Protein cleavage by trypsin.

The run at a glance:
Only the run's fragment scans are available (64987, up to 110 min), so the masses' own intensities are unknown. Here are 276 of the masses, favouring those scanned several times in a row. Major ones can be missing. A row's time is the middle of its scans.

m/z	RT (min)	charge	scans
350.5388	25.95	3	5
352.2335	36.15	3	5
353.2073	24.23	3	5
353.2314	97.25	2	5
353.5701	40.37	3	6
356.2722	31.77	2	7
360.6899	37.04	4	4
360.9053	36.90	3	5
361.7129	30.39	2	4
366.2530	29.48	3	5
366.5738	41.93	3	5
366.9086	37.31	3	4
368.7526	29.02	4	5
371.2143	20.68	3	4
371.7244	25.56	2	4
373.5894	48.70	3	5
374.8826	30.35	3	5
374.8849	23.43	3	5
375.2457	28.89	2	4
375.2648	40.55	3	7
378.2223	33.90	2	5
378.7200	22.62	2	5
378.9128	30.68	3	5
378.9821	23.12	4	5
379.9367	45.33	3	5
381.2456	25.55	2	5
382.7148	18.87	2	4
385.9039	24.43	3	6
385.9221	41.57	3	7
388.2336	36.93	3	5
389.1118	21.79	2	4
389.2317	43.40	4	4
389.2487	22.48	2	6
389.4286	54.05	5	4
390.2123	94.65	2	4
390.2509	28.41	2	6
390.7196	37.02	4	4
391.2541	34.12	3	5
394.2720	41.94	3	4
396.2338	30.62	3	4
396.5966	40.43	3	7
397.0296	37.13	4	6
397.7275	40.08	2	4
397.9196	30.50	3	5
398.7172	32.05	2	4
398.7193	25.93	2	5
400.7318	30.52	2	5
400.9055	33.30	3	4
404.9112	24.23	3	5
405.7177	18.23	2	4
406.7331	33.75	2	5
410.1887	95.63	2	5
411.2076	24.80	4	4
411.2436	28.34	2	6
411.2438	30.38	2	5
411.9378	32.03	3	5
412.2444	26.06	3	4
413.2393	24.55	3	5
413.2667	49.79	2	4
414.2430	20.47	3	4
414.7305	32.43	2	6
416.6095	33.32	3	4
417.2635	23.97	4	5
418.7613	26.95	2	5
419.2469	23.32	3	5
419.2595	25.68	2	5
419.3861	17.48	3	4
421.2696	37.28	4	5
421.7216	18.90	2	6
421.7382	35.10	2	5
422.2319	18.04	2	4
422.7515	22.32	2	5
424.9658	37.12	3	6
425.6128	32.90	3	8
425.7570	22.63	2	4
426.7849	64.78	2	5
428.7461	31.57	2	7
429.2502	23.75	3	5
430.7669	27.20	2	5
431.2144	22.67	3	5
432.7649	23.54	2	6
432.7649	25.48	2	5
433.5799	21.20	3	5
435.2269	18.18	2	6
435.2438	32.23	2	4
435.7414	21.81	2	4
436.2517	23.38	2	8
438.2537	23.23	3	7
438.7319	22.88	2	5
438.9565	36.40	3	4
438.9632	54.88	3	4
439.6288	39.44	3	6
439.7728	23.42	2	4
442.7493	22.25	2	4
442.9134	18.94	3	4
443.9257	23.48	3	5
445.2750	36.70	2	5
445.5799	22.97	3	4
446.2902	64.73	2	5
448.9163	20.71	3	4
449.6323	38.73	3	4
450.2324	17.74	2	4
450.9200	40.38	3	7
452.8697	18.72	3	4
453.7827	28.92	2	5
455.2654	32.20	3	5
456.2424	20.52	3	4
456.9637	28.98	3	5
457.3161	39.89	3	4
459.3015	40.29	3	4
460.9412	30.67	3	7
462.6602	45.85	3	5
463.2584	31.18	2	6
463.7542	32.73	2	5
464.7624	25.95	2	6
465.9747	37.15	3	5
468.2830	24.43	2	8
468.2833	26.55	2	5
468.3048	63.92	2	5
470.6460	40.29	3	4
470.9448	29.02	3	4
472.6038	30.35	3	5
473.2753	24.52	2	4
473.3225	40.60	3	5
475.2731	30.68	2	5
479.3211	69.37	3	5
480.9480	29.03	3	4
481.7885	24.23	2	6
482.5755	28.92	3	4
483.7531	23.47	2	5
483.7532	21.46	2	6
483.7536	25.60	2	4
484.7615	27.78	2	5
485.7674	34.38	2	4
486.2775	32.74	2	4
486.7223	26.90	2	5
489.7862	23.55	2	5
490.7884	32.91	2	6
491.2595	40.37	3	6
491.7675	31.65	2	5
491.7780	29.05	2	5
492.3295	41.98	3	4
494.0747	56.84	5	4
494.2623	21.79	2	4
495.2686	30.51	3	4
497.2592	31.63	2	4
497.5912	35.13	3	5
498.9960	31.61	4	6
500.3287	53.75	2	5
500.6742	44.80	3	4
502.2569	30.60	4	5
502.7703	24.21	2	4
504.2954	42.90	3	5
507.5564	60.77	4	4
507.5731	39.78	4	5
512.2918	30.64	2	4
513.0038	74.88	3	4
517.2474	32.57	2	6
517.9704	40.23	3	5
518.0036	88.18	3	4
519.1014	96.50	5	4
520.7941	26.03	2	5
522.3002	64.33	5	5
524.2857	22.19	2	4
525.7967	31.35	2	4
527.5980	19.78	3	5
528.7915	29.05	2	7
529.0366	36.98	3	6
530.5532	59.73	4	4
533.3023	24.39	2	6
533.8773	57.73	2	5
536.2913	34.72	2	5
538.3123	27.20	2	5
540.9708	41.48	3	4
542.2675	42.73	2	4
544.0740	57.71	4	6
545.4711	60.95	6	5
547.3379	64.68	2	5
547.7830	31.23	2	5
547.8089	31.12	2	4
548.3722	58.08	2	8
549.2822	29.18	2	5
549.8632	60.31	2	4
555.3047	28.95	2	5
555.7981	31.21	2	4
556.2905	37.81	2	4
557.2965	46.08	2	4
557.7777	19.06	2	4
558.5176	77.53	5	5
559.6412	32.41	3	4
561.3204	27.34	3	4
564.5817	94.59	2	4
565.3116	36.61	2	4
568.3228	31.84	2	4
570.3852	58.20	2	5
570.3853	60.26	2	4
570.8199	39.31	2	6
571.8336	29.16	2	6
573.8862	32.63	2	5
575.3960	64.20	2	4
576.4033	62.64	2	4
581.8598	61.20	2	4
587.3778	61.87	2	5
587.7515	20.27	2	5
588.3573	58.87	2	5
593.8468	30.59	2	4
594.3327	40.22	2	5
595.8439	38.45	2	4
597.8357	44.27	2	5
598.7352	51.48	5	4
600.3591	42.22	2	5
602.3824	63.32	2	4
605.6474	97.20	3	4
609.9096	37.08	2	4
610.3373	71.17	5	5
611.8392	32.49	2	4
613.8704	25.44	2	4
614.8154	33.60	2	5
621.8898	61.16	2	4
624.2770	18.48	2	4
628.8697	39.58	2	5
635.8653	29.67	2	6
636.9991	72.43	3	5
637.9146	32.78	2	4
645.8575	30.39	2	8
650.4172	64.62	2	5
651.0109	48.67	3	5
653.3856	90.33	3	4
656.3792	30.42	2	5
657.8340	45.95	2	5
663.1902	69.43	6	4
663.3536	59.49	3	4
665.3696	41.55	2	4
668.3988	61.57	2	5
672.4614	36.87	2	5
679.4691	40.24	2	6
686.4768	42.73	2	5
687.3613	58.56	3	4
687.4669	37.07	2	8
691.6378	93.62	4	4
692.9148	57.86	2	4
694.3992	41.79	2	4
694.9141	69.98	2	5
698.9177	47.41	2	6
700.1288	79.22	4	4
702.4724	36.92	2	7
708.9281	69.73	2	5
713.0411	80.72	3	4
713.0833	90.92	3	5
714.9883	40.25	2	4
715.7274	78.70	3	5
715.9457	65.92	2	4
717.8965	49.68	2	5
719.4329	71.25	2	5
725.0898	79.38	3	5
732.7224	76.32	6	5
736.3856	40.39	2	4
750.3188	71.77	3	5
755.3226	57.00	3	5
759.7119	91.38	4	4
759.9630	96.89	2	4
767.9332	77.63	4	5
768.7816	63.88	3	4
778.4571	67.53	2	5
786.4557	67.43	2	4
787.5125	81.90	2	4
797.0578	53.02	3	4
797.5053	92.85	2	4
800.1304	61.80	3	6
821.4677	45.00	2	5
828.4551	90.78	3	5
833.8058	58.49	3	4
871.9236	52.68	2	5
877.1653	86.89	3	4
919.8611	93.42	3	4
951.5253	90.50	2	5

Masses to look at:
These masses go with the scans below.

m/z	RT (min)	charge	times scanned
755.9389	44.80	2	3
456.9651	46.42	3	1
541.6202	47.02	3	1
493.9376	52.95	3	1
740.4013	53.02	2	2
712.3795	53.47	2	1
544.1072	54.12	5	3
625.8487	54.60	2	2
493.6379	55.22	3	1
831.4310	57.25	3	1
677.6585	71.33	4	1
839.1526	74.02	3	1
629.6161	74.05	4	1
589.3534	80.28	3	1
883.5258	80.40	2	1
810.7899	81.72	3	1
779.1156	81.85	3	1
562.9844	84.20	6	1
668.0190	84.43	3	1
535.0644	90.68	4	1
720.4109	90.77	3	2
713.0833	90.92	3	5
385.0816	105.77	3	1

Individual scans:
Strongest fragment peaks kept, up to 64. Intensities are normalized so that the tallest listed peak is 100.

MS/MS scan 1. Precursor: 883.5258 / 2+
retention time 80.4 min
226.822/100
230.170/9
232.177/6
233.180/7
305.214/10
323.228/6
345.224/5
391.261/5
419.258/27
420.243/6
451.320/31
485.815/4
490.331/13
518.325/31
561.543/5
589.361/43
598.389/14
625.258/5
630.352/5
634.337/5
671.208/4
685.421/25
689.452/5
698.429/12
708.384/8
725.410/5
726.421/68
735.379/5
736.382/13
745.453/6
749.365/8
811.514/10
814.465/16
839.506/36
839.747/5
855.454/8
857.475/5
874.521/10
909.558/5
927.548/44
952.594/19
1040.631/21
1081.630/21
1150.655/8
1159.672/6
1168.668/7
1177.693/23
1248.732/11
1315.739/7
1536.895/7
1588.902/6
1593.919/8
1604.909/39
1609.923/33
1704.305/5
Sequence: [TMTpro]-NVAHILESFK[TMTpro]
Confidence: 0.99
Could also be: none
Fragment ions:
mz,ion
451.320,y1
598.389,y2
685.421,y3
814.465,y4
927.548,y5
1040.631,y6
1177.693,y7
1248.732,y8
419.258,b1
518.325,b2
589.361,b3
726.421,b4
839.506,b5
952.594,b6
1081.630,b7
1168.668,b8
1315.739,b9
1159.672,y7-H2O
1150.655,b8-H2O
391.261,a1
490.331,a2
698.429,a4
811.514,a5
874.521,precursor-H2O^2
305.214,whole tag

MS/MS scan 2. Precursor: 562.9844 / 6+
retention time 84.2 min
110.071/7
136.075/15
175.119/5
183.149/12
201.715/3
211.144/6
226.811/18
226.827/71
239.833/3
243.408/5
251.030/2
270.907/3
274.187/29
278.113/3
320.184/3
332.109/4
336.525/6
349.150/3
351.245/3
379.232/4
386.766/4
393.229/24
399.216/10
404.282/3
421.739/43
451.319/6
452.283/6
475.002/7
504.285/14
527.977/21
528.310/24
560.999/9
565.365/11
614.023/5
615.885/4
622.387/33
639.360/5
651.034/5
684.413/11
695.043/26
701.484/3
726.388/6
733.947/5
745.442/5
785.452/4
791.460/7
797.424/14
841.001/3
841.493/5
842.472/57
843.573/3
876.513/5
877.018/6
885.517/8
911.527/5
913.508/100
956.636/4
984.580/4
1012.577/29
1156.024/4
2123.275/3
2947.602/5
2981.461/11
Sequence: [TMTpro]-VLALAALHHHVDVASEDALVPLASHLDVR
Confidence: 0.99
Could also be: none
Fragment ions:
mz,ion
175.119,y1
274.187,y2
639.360,y5
320.184,y5^2
726.388,y6
797.424,y7
399.216,y7^2
504.285,y9^2
336.525,y9^3
404.282,b1
701.484,b4
956.636,b7
615.885,b9^2
684.413,b10^2
733.947,b11^2
791.460,b12^2
527.977,b12^3
841.001,b13^2
560.999,b13^3
876.513,b14^2
695.043,b17^3
332.109,internal SED
110.071,imm(H)
528.310,b12^3+i
877.018,b14^2+i

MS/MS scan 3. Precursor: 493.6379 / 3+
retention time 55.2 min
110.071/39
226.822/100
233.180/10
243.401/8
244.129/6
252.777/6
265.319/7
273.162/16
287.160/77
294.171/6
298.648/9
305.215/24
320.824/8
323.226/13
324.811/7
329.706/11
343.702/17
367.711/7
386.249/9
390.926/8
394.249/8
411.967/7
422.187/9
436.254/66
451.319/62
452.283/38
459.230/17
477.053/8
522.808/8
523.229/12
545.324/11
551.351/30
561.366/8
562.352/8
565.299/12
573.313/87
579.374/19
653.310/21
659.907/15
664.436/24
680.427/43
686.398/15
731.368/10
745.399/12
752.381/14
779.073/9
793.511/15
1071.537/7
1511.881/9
Sequence: [TMTpro]-MHLITQK[TMTpro]
Confidence: 0.99
Could also be: none
Fragment ions:
mz,ion
451.319,y1
579.374,y2
680.427,y3
793.511,y4
436.254,b1
573.313,b2
287.160,b2^2
686.398,b3
343.702,b3^2
561.366,y2-H2O
562.352,y2-NH3
545.324,a2
110.071,imm(H)
305.215,whole tag

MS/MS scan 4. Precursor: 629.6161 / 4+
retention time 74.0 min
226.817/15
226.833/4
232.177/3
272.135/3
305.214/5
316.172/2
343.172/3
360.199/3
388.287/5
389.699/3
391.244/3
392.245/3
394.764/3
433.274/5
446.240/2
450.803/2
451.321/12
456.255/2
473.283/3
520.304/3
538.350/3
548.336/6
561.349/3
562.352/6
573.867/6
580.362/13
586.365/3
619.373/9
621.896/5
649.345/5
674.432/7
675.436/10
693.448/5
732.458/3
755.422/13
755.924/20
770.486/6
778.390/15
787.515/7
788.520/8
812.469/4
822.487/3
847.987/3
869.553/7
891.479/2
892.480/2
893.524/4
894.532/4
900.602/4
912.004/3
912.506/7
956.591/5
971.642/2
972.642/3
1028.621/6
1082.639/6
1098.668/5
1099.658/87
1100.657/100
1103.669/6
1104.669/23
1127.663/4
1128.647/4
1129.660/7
Sequence: [TMTpro]-QSEELAK[TMTpro]DIAEIEK[TMTpro]
Confidence: 0.99
Could also be: none
Fragment ions:
mz,ion
451.321,y1
580.362,y2
693.448,y3
822.487,y4
893.524,y5
433.274,b1
520.304,b2
649.345,b3
778.390,b4
891.479,b5
755.422,b8^2
912.004,b11^2
562.352,y2-H2O
675.436,y3-H2O
305.214,whole tag
755.924,b8^2+i
894.532,y5+i

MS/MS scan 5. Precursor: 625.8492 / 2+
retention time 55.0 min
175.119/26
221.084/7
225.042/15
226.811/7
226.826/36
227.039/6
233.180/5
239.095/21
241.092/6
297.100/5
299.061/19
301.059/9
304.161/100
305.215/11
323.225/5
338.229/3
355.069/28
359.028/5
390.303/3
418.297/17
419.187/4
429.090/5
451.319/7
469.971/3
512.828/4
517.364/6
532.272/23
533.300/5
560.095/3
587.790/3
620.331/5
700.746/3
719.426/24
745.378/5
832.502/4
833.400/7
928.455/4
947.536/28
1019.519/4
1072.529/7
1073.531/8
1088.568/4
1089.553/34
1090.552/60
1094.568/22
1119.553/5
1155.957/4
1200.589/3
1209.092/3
Sequence: [TMTpro]-LVSN[Deamidated]IDER
Confidence: 0.98
Could also be: none
Fragment ions:
mz,ion
175.119,y1
304.161,y2
419.187,y3
532.272,y4
833.400,y7
418.297,b1
517.364,b2
719.426,b4
832.502,b5
947.536,b6
390.303,a1
305.215,whole tag

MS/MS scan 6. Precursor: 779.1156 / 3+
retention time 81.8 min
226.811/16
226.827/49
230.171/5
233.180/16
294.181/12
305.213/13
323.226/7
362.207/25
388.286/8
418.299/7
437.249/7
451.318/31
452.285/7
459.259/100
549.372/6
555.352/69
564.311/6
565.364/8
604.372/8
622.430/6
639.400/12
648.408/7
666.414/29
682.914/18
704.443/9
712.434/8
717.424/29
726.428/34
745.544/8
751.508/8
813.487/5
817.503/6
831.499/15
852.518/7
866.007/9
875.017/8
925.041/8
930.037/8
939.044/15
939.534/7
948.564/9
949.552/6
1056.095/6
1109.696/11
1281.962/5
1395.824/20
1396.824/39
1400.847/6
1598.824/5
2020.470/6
Sequence: [TMTpro]-GMALK[TMTpro]PASSPISQPPVF
Confidence: 0.99
Could also be: none
Fragment ions:
mz,ion
362.207,y3
459.259,y4
564.311,b3
1109.696,b5
555.352,b5^2
639.400,b7^2
682.914,b8^2
726.428,b9^2
831.499,b11^2
875.017,b12^2
939.044,b13^2
717.424,b9-H2O^2
866.007,b12-H2O^2
930.037,b13-H2O^2
294.181,internal PPV
305.213,whole tag

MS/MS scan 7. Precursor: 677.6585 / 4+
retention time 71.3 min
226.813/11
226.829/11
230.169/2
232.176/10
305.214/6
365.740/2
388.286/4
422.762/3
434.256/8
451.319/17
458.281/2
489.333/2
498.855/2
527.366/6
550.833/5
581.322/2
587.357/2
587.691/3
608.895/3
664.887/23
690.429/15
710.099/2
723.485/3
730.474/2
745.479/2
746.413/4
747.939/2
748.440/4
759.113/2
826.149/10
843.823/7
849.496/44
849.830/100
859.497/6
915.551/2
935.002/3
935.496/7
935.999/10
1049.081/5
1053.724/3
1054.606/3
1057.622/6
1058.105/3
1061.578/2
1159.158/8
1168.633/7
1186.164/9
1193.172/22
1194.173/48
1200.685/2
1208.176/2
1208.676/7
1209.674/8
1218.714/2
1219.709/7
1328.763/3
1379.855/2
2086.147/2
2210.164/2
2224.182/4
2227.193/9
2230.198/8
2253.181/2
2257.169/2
Sequence: [TMTpro]-EFSK[TMTpro]LDYYGLK[TMTpro]K[TMTpro]
Confidence: 0.99
Could also be: none
Fragment ions:
mz,ion
451.319,y1
498.855,y3^2
1053.724,y4
527.366,y4^2
608.895,y5^2
1379.855,y6
690.429,y6^2
747.939,y7^2
434.256,b1
581.322,b2
550.833,b4^2
1328.763,b6
664.887,b6^2
746.413,b7^2
305.214,whole tag
748.440,y7^2+i

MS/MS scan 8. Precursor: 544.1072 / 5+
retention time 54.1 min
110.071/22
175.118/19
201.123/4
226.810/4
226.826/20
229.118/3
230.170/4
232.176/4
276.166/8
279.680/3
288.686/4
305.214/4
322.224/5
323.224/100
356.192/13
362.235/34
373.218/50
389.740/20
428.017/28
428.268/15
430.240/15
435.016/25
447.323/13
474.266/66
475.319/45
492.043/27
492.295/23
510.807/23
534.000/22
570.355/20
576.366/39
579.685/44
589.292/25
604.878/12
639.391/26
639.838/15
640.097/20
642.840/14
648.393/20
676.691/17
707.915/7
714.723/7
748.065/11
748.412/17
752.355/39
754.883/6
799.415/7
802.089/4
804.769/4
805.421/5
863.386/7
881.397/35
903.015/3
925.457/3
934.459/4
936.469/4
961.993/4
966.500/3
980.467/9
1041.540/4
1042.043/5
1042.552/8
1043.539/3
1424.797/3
Sequence: none found

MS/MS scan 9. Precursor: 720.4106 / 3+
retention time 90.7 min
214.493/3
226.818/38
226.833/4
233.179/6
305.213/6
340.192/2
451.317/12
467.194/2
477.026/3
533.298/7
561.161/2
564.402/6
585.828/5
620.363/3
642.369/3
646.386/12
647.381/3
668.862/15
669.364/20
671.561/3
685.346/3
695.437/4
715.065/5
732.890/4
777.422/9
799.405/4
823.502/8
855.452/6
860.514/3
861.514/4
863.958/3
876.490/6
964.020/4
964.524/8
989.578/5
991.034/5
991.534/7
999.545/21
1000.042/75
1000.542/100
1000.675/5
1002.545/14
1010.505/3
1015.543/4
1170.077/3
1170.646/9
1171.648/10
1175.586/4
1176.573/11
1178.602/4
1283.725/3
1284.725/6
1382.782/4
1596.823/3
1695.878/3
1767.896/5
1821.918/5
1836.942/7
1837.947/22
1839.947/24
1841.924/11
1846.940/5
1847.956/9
Sequence: [TMTpro]-GGNLMVLPLDQMLK[TMTpro], carrying a sodium ion in place of a proton (+21.982 Da) at an undetermined site
Confidence: 0.90
Could also be: none
Fragment ions:
mz,ion
451.317,y1
564.402,y2
695.437,y3
823.502,y4
1170.646,y7
585.828,y7^2
1283.725,y8
642.369,y8^2
1382.782,y9
533.298,b3
646.386,b4
777.422,b5
876.490,b6
989.578,b7
305.213,whole tag
1171.648,y7+i

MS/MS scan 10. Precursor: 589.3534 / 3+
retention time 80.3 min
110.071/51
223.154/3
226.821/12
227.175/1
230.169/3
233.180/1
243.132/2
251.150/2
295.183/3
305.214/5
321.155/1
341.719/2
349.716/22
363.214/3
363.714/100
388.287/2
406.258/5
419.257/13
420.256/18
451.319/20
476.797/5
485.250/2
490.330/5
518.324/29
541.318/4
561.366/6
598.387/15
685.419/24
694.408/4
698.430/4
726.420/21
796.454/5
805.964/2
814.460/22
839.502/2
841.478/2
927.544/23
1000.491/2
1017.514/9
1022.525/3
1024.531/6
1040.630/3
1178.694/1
The same neutral mass as scan 1, at another charge and at about the same time. Shared peaks include scan 1's b4, b5, y1, y2, y3, y4, y5 and y6.
Sequence: [TMTpro]-NVAHILESFK[TMTpro]
Confidence: 0.99
Could also be: none
Fragment ions:
mz,ion
451.319,y1
598.387,y2
685.419,y3
814.460,y4
927.544,y5
1040.630,y6
419.257,b1
518.324,b2
726.420,b4
363.714,b4^2
839.502,b5
420.256,b5^2
476.797,b6^2
541.318,b7^2
796.454,y4-H2O
490.330,a2
561.366,a3
698.430,a4
223.154,internal HI-CO
227.175,internal IL
243.132,internal LE
251.150,internal HI
110.071,imm(H)
305.214,whole tag

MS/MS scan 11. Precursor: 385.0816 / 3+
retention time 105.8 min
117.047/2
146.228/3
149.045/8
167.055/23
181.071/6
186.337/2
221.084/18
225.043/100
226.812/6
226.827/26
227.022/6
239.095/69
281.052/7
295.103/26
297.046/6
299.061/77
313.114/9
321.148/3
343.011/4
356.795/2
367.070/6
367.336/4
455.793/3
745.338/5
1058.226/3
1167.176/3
Sequence: no confident match

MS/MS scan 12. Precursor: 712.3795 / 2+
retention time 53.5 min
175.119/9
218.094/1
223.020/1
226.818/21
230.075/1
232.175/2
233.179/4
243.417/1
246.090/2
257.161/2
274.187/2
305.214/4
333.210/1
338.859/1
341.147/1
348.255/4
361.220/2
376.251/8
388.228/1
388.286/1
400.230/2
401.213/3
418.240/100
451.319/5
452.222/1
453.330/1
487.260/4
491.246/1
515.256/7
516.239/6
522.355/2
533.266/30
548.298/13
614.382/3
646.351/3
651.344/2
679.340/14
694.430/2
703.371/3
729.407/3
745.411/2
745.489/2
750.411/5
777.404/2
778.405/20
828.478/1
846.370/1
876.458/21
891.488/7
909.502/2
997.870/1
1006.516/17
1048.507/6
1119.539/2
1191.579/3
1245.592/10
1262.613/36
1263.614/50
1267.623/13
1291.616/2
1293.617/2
Sequence: [TMTpro]-AGDMVIDGSVR
Confidence: 0.99
Could also be: none
Fragment ions:
mz,ion
175.119,y1
274.187,y2
361.220,y3
418.240,y4
533.266,y5
646.351,y6
745.411,y7
876.458,y8
1048.507,y10
376.251,b1
548.298,b3
679.340,b4
778.405,b5
891.488,b6
1006.516,b7
257.161,y2-NH3
400.230,y4-H2O
401.213,y4-NH3
515.256,y5-H2O
516.239,y5-NH3
348.255,a1
651.344,a4
750.411,a5
703.371,precursor-H2O^2
305.214,whole tag

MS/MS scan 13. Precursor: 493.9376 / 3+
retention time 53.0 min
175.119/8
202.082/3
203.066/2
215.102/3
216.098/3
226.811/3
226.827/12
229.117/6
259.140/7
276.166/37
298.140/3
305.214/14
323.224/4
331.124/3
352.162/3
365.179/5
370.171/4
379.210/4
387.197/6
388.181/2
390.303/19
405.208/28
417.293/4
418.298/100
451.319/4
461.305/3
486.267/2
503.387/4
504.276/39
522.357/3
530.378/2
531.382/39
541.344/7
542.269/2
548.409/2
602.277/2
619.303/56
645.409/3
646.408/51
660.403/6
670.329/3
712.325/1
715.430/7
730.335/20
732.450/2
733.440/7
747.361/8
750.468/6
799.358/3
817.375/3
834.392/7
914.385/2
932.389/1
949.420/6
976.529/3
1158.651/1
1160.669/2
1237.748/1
Sequence: [TMTpro]-LIDSQDVETR
Confidence: 0.99
Could also be: none
Fragment ions:
mz,ion
175.119,y1
276.166,y2
405.208,y3
504.276,y4
619.303,y5
747.361,y6
834.392,y7
949.420,y8
418.298,b1
531.382,b2
646.408,b3
733.440,b4
976.529,b6
259.140,y2-NH3
387.197,y3-H2O
388.181,y3-NH3
486.267,y4-H2O
602.277,y5-NH3
730.335,y6-NH3
365.179,y6-H2O^2
932.389,y8-NH3
715.430,b4-H2O
390.303,a1
503.387,a2
203.066,internal DS
215.102,internal DV
216.098,internal SQ
229.117,internal ID
331.124,internal DSQ
305.214,whole tag

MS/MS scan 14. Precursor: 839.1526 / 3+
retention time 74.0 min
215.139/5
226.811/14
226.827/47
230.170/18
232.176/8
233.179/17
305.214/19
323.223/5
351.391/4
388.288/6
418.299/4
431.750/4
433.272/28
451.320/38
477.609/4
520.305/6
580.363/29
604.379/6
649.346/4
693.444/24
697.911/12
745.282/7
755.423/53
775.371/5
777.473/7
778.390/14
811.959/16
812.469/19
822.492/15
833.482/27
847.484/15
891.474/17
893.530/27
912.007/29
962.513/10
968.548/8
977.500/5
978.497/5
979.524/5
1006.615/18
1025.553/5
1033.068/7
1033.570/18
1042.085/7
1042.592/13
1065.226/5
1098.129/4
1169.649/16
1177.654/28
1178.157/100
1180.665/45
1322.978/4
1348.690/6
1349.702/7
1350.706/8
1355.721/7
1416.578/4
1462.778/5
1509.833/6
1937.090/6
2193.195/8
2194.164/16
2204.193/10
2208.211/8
The same neutral mass as scan 4, in a different charge state and at about the same time. The peaks in common include scan 4's b5, b8^2, b11^2, y1, y2, y3, y4 and y5.
Sequence: [TMTpro]-QSEELAK[TMTpro]DIAEIEK[TMTpro]
Confidence: 0.99
Could also be: none
Fragment ions:
mz,ion
451.320,y1
580.363,y2
693.444,y3
822.492,y4
893.530,y5
1006.615,y6
777.473,y8^2
1042.085,y13^2
433.272,b1
520.305,b2
649.346,b3
778.390,b4
891.474,b5
962.513,b6
697.911,b7^2
1509.833,b8
755.423,b8^2
811.959,b9^2
847.484,b10^2
912.007,b11^2
968.548,b12^2
1033.068,b13^2
1033.570,y13-NH3^2
833.482,precursor-NH3^3
305.214,whole tag
1042.592,y13^2+i

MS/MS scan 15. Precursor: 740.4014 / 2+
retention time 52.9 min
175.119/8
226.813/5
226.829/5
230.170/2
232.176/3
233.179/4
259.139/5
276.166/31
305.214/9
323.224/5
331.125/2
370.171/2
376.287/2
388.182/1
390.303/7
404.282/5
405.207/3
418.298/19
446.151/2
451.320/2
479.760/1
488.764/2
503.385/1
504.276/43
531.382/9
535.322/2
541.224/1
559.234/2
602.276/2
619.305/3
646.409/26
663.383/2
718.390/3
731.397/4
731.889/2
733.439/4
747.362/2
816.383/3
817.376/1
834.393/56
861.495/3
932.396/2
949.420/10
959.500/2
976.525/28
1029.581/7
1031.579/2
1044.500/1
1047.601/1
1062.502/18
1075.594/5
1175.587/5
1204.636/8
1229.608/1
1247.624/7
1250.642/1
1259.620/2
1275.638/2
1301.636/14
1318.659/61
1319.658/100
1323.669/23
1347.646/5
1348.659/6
Same neutral mass as scan 13, at another charge and at about the same time. Shared peaks include that scan's y1, y2, y3, y4, y5, y6, y7 and y8.
Sequence: [TMTpro]-LIDSQDVETR
Confidence: 0.99
Could also be: none
Fragment ions:
mz,ion
175.119,y1
276.166,y2
405.207,y3
504.276,y4
619.305,y5
747.362,y6
834.393,y7
949.420,y8
1062.502,y9
418.298,b1
531.382,b2
646.409,b3
733.439,b4
861.495,b5
976.525,b6
1075.594,b7
1204.636,b8
259.139,y2-NH3
388.182,y3-NH3
602.276,y5-NH3
816.383,y7-H2O
932.396,y8-NH3
1044.500,y9-H2O
959.500,b6-NH3
390.303,a1
503.385,a2
1047.601,a7
731.397,precursor-H2O^2
731.889,precursor-NH3^2
331.125,internal DSQ
446.151,internal DSQD
305.214,whole tag

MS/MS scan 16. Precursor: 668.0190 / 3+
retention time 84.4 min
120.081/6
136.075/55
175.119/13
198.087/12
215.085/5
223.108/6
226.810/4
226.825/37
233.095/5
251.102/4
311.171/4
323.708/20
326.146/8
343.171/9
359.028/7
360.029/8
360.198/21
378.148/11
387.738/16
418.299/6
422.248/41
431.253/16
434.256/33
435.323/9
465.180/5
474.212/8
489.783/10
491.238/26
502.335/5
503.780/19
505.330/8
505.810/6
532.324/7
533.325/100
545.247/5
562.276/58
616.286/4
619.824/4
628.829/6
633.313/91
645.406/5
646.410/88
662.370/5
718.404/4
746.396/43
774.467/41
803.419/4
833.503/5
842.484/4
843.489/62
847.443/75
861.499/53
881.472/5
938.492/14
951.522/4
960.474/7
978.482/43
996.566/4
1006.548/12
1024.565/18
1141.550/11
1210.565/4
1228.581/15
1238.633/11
Sequence: [TMTpro]-EVLQSYMTLAAMGQR
Confidence: 0.99
Could also be: none
Fragment ions:
mz,ion
175.119,y1
360.198,y3
491.238,y4
562.276,y5
633.313,y6
746.396,y7
847.443,y8
978.482,y9
1141.550,y10
1228.581,y11
434.256,b1
533.325,b2
646.410,b3
774.467,b4
861.499,b5
1024.565,b6
343.171,y3-NH3
474.212,y4-NH3
545.247,y5-NH3
616.286,y6-NH3
960.474,y9-H2O
1210.565,y11-H2O
843.489,b5-H2O
1006.548,b6-H2O
1238.633,b8-H2O
505.330,a2
833.503,a5
996.566,a6
215.085,internal MT-H2O
223.108,internal SY-CO
233.095,internal MT
251.102,internal SY
136.075,imm(Y)

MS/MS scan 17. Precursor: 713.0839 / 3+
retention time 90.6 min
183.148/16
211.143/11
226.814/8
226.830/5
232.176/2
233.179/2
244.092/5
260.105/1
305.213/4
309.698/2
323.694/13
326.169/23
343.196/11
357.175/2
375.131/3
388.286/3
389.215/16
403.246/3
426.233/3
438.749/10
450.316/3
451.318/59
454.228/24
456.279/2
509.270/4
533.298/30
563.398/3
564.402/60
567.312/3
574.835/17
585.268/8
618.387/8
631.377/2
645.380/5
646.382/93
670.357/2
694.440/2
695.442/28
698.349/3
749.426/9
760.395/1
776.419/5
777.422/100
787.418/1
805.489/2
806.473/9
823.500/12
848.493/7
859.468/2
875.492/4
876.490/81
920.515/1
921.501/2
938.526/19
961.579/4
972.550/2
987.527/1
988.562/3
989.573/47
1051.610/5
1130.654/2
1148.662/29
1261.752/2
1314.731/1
Against scan 9, this peptide measures about 21.98 Da lighter. The peaks in common include that scan's b4, b5, b6, b7, y1, y2, y3 and y4. Shifted by that mass, divided by the ion's charge: that scan's y7 to 1148.662, y7^2 to 574.835, y8 to 1261.752, y8^2 to 631.377.
Sequence: [TMTpro]-GGNLMVLPLDQMLK[TMTpro]
Confidence: 0.99
Could also be: none
Fragment ions:
mz,ion
451.318,y1
564.402,y2
695.442,y3
823.500,y4
938.526,y5
1051.610,y6
1148.662,y7
574.835,y7^2
1261.752,y8
631.377,y8^2
533.298,b3
646.382,b4
777.422,b5
876.490,b6
989.573,b7
1314.731,b10
805.489,y4-H2O
806.473,y4-NH3
920.515,y5-H2O
921.501,y5-NH3
1130.654,y7-H2O
760.395,b5-NH3
859.468,b6-NH3
972.550,b7-NH3
618.387,a4
749.426,a5
848.493,a6
961.579,a7
183.148,internal LP-CO
211.143,internal LP
244.092,internal DQ
260.105,internal QM
326.169,internal PLD
357.175,internal LDQ
375.131,internal DQM
454.228,internal PLDQ
585.268,internal PLDQM
698.349,internal PLDQML
305.213,whole tag

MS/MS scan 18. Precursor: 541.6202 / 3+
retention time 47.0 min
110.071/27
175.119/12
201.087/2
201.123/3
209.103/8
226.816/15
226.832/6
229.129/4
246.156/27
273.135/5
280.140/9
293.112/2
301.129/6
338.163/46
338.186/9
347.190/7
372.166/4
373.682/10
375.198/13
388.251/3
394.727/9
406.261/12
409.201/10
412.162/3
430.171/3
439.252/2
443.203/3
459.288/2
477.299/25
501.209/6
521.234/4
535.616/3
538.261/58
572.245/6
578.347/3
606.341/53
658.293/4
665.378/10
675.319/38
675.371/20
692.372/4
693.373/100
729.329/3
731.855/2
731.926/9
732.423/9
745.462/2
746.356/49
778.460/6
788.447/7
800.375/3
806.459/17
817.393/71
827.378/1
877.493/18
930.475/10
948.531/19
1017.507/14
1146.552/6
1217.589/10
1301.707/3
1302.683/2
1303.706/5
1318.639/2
Sequence: [TMTpro]-TAESIAAHYEAR
Confidence: 0.99
Could also be: none
Fragment ions:
mz,ion
175.119,y1
246.156,y2
375.198,y3
538.261,y4
675.319,y5
338.163,y5^2
746.356,y6
373.682,y6^2
817.393,y7
409.201,y7^2
930.475,y8
1017.507,y9
1146.552,y10
1217.589,y11
406.261,b1
477.299,b2
606.341,b3
693.373,b4
806.459,b5
877.493,b6
948.531,b7
229.129,y2-NH3
521.234,y4-NH3
658.293,y5-NH3
729.329,y6-NH3
459.288,b2-H2O
788.447,b5-H2O
578.347,a3
665.378,a4
778.460,a5
535.616,precursor-H2O^3
201.087,internal AE
201.123,internal SI
209.103,internal AH
273.135,internal HY-CO
280.140,internal AAH
293.112,internal YE
301.129,internal HY
372.166,internal AHY
412.162,internal HYE-H2O
430.171,internal HYE
443.203,internal AAHY
501.209,internal AHYE
110.071,imm(H)

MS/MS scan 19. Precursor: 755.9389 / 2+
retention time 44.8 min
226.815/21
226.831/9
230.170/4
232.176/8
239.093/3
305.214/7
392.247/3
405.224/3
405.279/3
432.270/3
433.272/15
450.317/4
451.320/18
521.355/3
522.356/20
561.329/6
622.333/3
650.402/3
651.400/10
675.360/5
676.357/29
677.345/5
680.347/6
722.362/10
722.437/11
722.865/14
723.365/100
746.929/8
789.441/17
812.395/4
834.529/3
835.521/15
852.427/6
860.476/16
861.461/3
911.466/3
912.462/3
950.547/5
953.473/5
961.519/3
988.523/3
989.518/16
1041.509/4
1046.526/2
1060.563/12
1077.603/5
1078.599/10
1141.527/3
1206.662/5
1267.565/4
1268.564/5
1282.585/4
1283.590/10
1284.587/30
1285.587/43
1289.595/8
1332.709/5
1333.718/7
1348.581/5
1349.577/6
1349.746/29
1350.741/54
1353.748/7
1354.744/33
Sequence: [TMTpro]-QQDLAEAK[TMTpro]
Confidence: 0.99
Could also be: none
Fragment ions:
mz,ion
451.320,y1
522.356,y2
651.400,y3
722.437,y4
835.521,y5
950.547,y6
1078.599,y7
433.272,b1
561.329,b2
676.357,b3
789.441,b4
860.476,b5
989.518,b6
1060.563,b7
405.279,a1
961.519,a6
746.929,precursor-H2O^2
305.214,whole tag

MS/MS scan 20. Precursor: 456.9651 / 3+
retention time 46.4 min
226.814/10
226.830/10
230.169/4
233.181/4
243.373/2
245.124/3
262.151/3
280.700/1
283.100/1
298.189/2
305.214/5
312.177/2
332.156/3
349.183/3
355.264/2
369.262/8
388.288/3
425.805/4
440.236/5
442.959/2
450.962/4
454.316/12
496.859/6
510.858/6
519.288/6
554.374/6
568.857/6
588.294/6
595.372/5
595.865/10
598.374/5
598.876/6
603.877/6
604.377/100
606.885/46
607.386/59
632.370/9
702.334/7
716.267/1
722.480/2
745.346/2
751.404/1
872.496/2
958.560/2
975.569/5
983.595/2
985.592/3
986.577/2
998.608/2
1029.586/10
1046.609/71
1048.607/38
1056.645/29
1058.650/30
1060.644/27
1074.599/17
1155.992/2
Sequence: [TMTpro]-K[TMTpro]LGLSSR
Confidence: 0.90
Could also be: none
Fragment ions:
mz,ion
262.151,y2
349.183,y3
519.288,y5
632.370,y6
369.262,b1^2
425.805,b2^2
454.316,b3^2
510.858,b4^2
554.374,b5^2
245.124,y2-NH3
332.156,y3-NH3
450.962,precursor-H2O^3
305.214,whole tag

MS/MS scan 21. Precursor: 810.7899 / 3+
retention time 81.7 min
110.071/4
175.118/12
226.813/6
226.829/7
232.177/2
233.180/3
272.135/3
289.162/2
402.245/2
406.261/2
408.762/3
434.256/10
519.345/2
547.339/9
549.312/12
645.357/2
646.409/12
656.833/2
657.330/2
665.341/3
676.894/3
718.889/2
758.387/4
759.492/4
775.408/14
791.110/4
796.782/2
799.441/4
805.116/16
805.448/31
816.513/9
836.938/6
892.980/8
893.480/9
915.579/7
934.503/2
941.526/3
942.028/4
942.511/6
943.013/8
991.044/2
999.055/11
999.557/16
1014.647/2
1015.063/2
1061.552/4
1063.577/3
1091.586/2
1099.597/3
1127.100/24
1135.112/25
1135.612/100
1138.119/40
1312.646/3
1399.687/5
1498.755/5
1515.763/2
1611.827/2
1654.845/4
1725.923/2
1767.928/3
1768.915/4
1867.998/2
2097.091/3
Sequence: [TMTpro]-ELVLGVVSHNFRPEFINR
Confidence: 0.99
Could also be: none
Fragment ions:
mz,ion
175.118,y1
289.162,y2
402.245,y3
549.312,y4
775.408,y6
665.341,y10^2
758.387,y12^2
892.980,y15^2
942.511,y16^2
999.055,y17^2
434.256,b1
547.339,b2
646.409,b3
759.492,b4
816.513,b5
915.579,b6
1014.647,b7
676.894,b10^2
941.526,b14^2
1015.063,b15^2
272.135,y2-NH3
1061.552,y8-NH3
1312.646,y10-NH3
656.833,y10-NH3^2
1399.687,y11-NH3
1498.755,y12-NH3
1654.845,y14-NH3
1767.928,y15-NH3
406.261,a1
519.345,a2
805.116,precursor-NH3^3
110.071,imm(H)
657.330,y10-NH3^2+i
805.448,precursor-NH3^3+i
893.480,y15^2+i
942.028,b14^2+i
943.013,y16^2+i
999.557,y17^2+i

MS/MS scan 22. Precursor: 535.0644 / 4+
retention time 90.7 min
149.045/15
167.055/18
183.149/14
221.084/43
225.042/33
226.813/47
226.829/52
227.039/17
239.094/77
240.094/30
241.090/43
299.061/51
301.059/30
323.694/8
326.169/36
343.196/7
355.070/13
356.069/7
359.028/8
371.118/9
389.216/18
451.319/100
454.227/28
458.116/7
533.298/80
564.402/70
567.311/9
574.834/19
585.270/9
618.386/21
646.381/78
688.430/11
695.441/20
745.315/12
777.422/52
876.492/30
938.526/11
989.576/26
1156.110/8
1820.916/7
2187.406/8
The same neutral mass as scan 17, in a different charge state and at about the same time. The peaks in common include scan 17's b5, b6, b7, y1, y2, y3, y5 and y7^2.
Sequence: [TMTpro]-GGNLMVLPLDQMLK[TMTpro]
Confidence: 0.99
Could also be: none
Fragment ions:
mz,ion
451.319,y1
564.402,y2
695.441,y3
938.526,y5
574.834,y7^2
533.298,b3
646.381,b4
777.422,b5
876.492,b6
989.576,b7
618.386,a4
326.169,internal PLD
454.227,internal PLDQ
585.270,internal PLDQM

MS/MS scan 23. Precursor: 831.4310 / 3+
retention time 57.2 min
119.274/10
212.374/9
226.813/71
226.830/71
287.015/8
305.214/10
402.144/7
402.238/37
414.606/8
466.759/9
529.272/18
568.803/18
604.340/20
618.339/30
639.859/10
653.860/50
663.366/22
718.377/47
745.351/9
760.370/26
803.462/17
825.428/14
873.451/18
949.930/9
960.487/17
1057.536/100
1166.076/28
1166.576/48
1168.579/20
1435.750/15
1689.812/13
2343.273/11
Sequence: [TMTpro]-NRIDEFGVAEPSISQQGANR
Confidence: 0.90
Could also be: none
Fragment ions:
mz,ion
760.370,y7
873.451,y8
960.487,y9
1057.536,y10
529.272,y10^2
1689.812,y16
803.462,b4
402.238,b4^2
466.759,b5^2
568.803,b7^2
618.339,b8^2
653.860,b9^2
1435.750,b10
718.377,b10^2
825.428,precursor-H2O^3
305.214,whole tag

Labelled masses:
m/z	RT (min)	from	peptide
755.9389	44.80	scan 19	[TMTpro]-QQDLAEAK[TMTpro]
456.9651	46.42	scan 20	[TMTpro]-K[TMTpro]LGLSSR
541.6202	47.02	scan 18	[TMTpro]-TAESIAAHYEAR
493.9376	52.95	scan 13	[TMTpro]-LIDSQDVETR
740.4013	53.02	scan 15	[TMTpro]-LIDSQDVETR
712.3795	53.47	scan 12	[TMTpro]-AGDMVIDGSVR
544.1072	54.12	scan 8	unknown
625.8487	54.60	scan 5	[TMTpro]-LVSN[Deamidated]IDER
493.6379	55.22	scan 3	[TMTpro]-MHLITQK[TMTpro]
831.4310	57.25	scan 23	[TMTpro]-NRIDEFGVAEPSISQQGANR
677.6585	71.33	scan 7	[TMTpro]-EFSK[TMTpro]LDYYGLK[TMTpro]K[TMTpro]
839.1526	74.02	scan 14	[TMTpro]-QSEELAK[TMTpro]DIAEIEK[TMTpro]
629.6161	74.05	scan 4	[TMTpro]-QSEELAK[TMTpro]DIAEIEK[TMTpro]
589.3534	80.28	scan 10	[TMTpro]-NVAHILESFK[TMTpro]
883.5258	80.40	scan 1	[TMTpro]-NVAHILESFK[TMTpro]
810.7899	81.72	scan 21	[TMTpro]-ELVLGVVSHNFRPEFINR
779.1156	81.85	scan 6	[TMTpro]-GMALK[TMTpro]PASSPISQPPVF
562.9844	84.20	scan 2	[TMTpro]-VLALAALHHHVDVASEDALVPLASHLDVR
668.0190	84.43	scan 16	[TMTpro]-EVLQSYMTLAAMGQR
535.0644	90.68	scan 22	[TMTpro]-GGNLMVLPLDQMLK[TMTpro]
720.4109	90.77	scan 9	[TMTpro]-GGNLMVLPLDQMLK[TMTpro] with a sodium ion in place of a proton (+21.982 Da); the site is not settled
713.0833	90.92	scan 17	[TMTpro]-GGNLMVLPLDQMLK[TMTpro]
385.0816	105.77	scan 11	unknown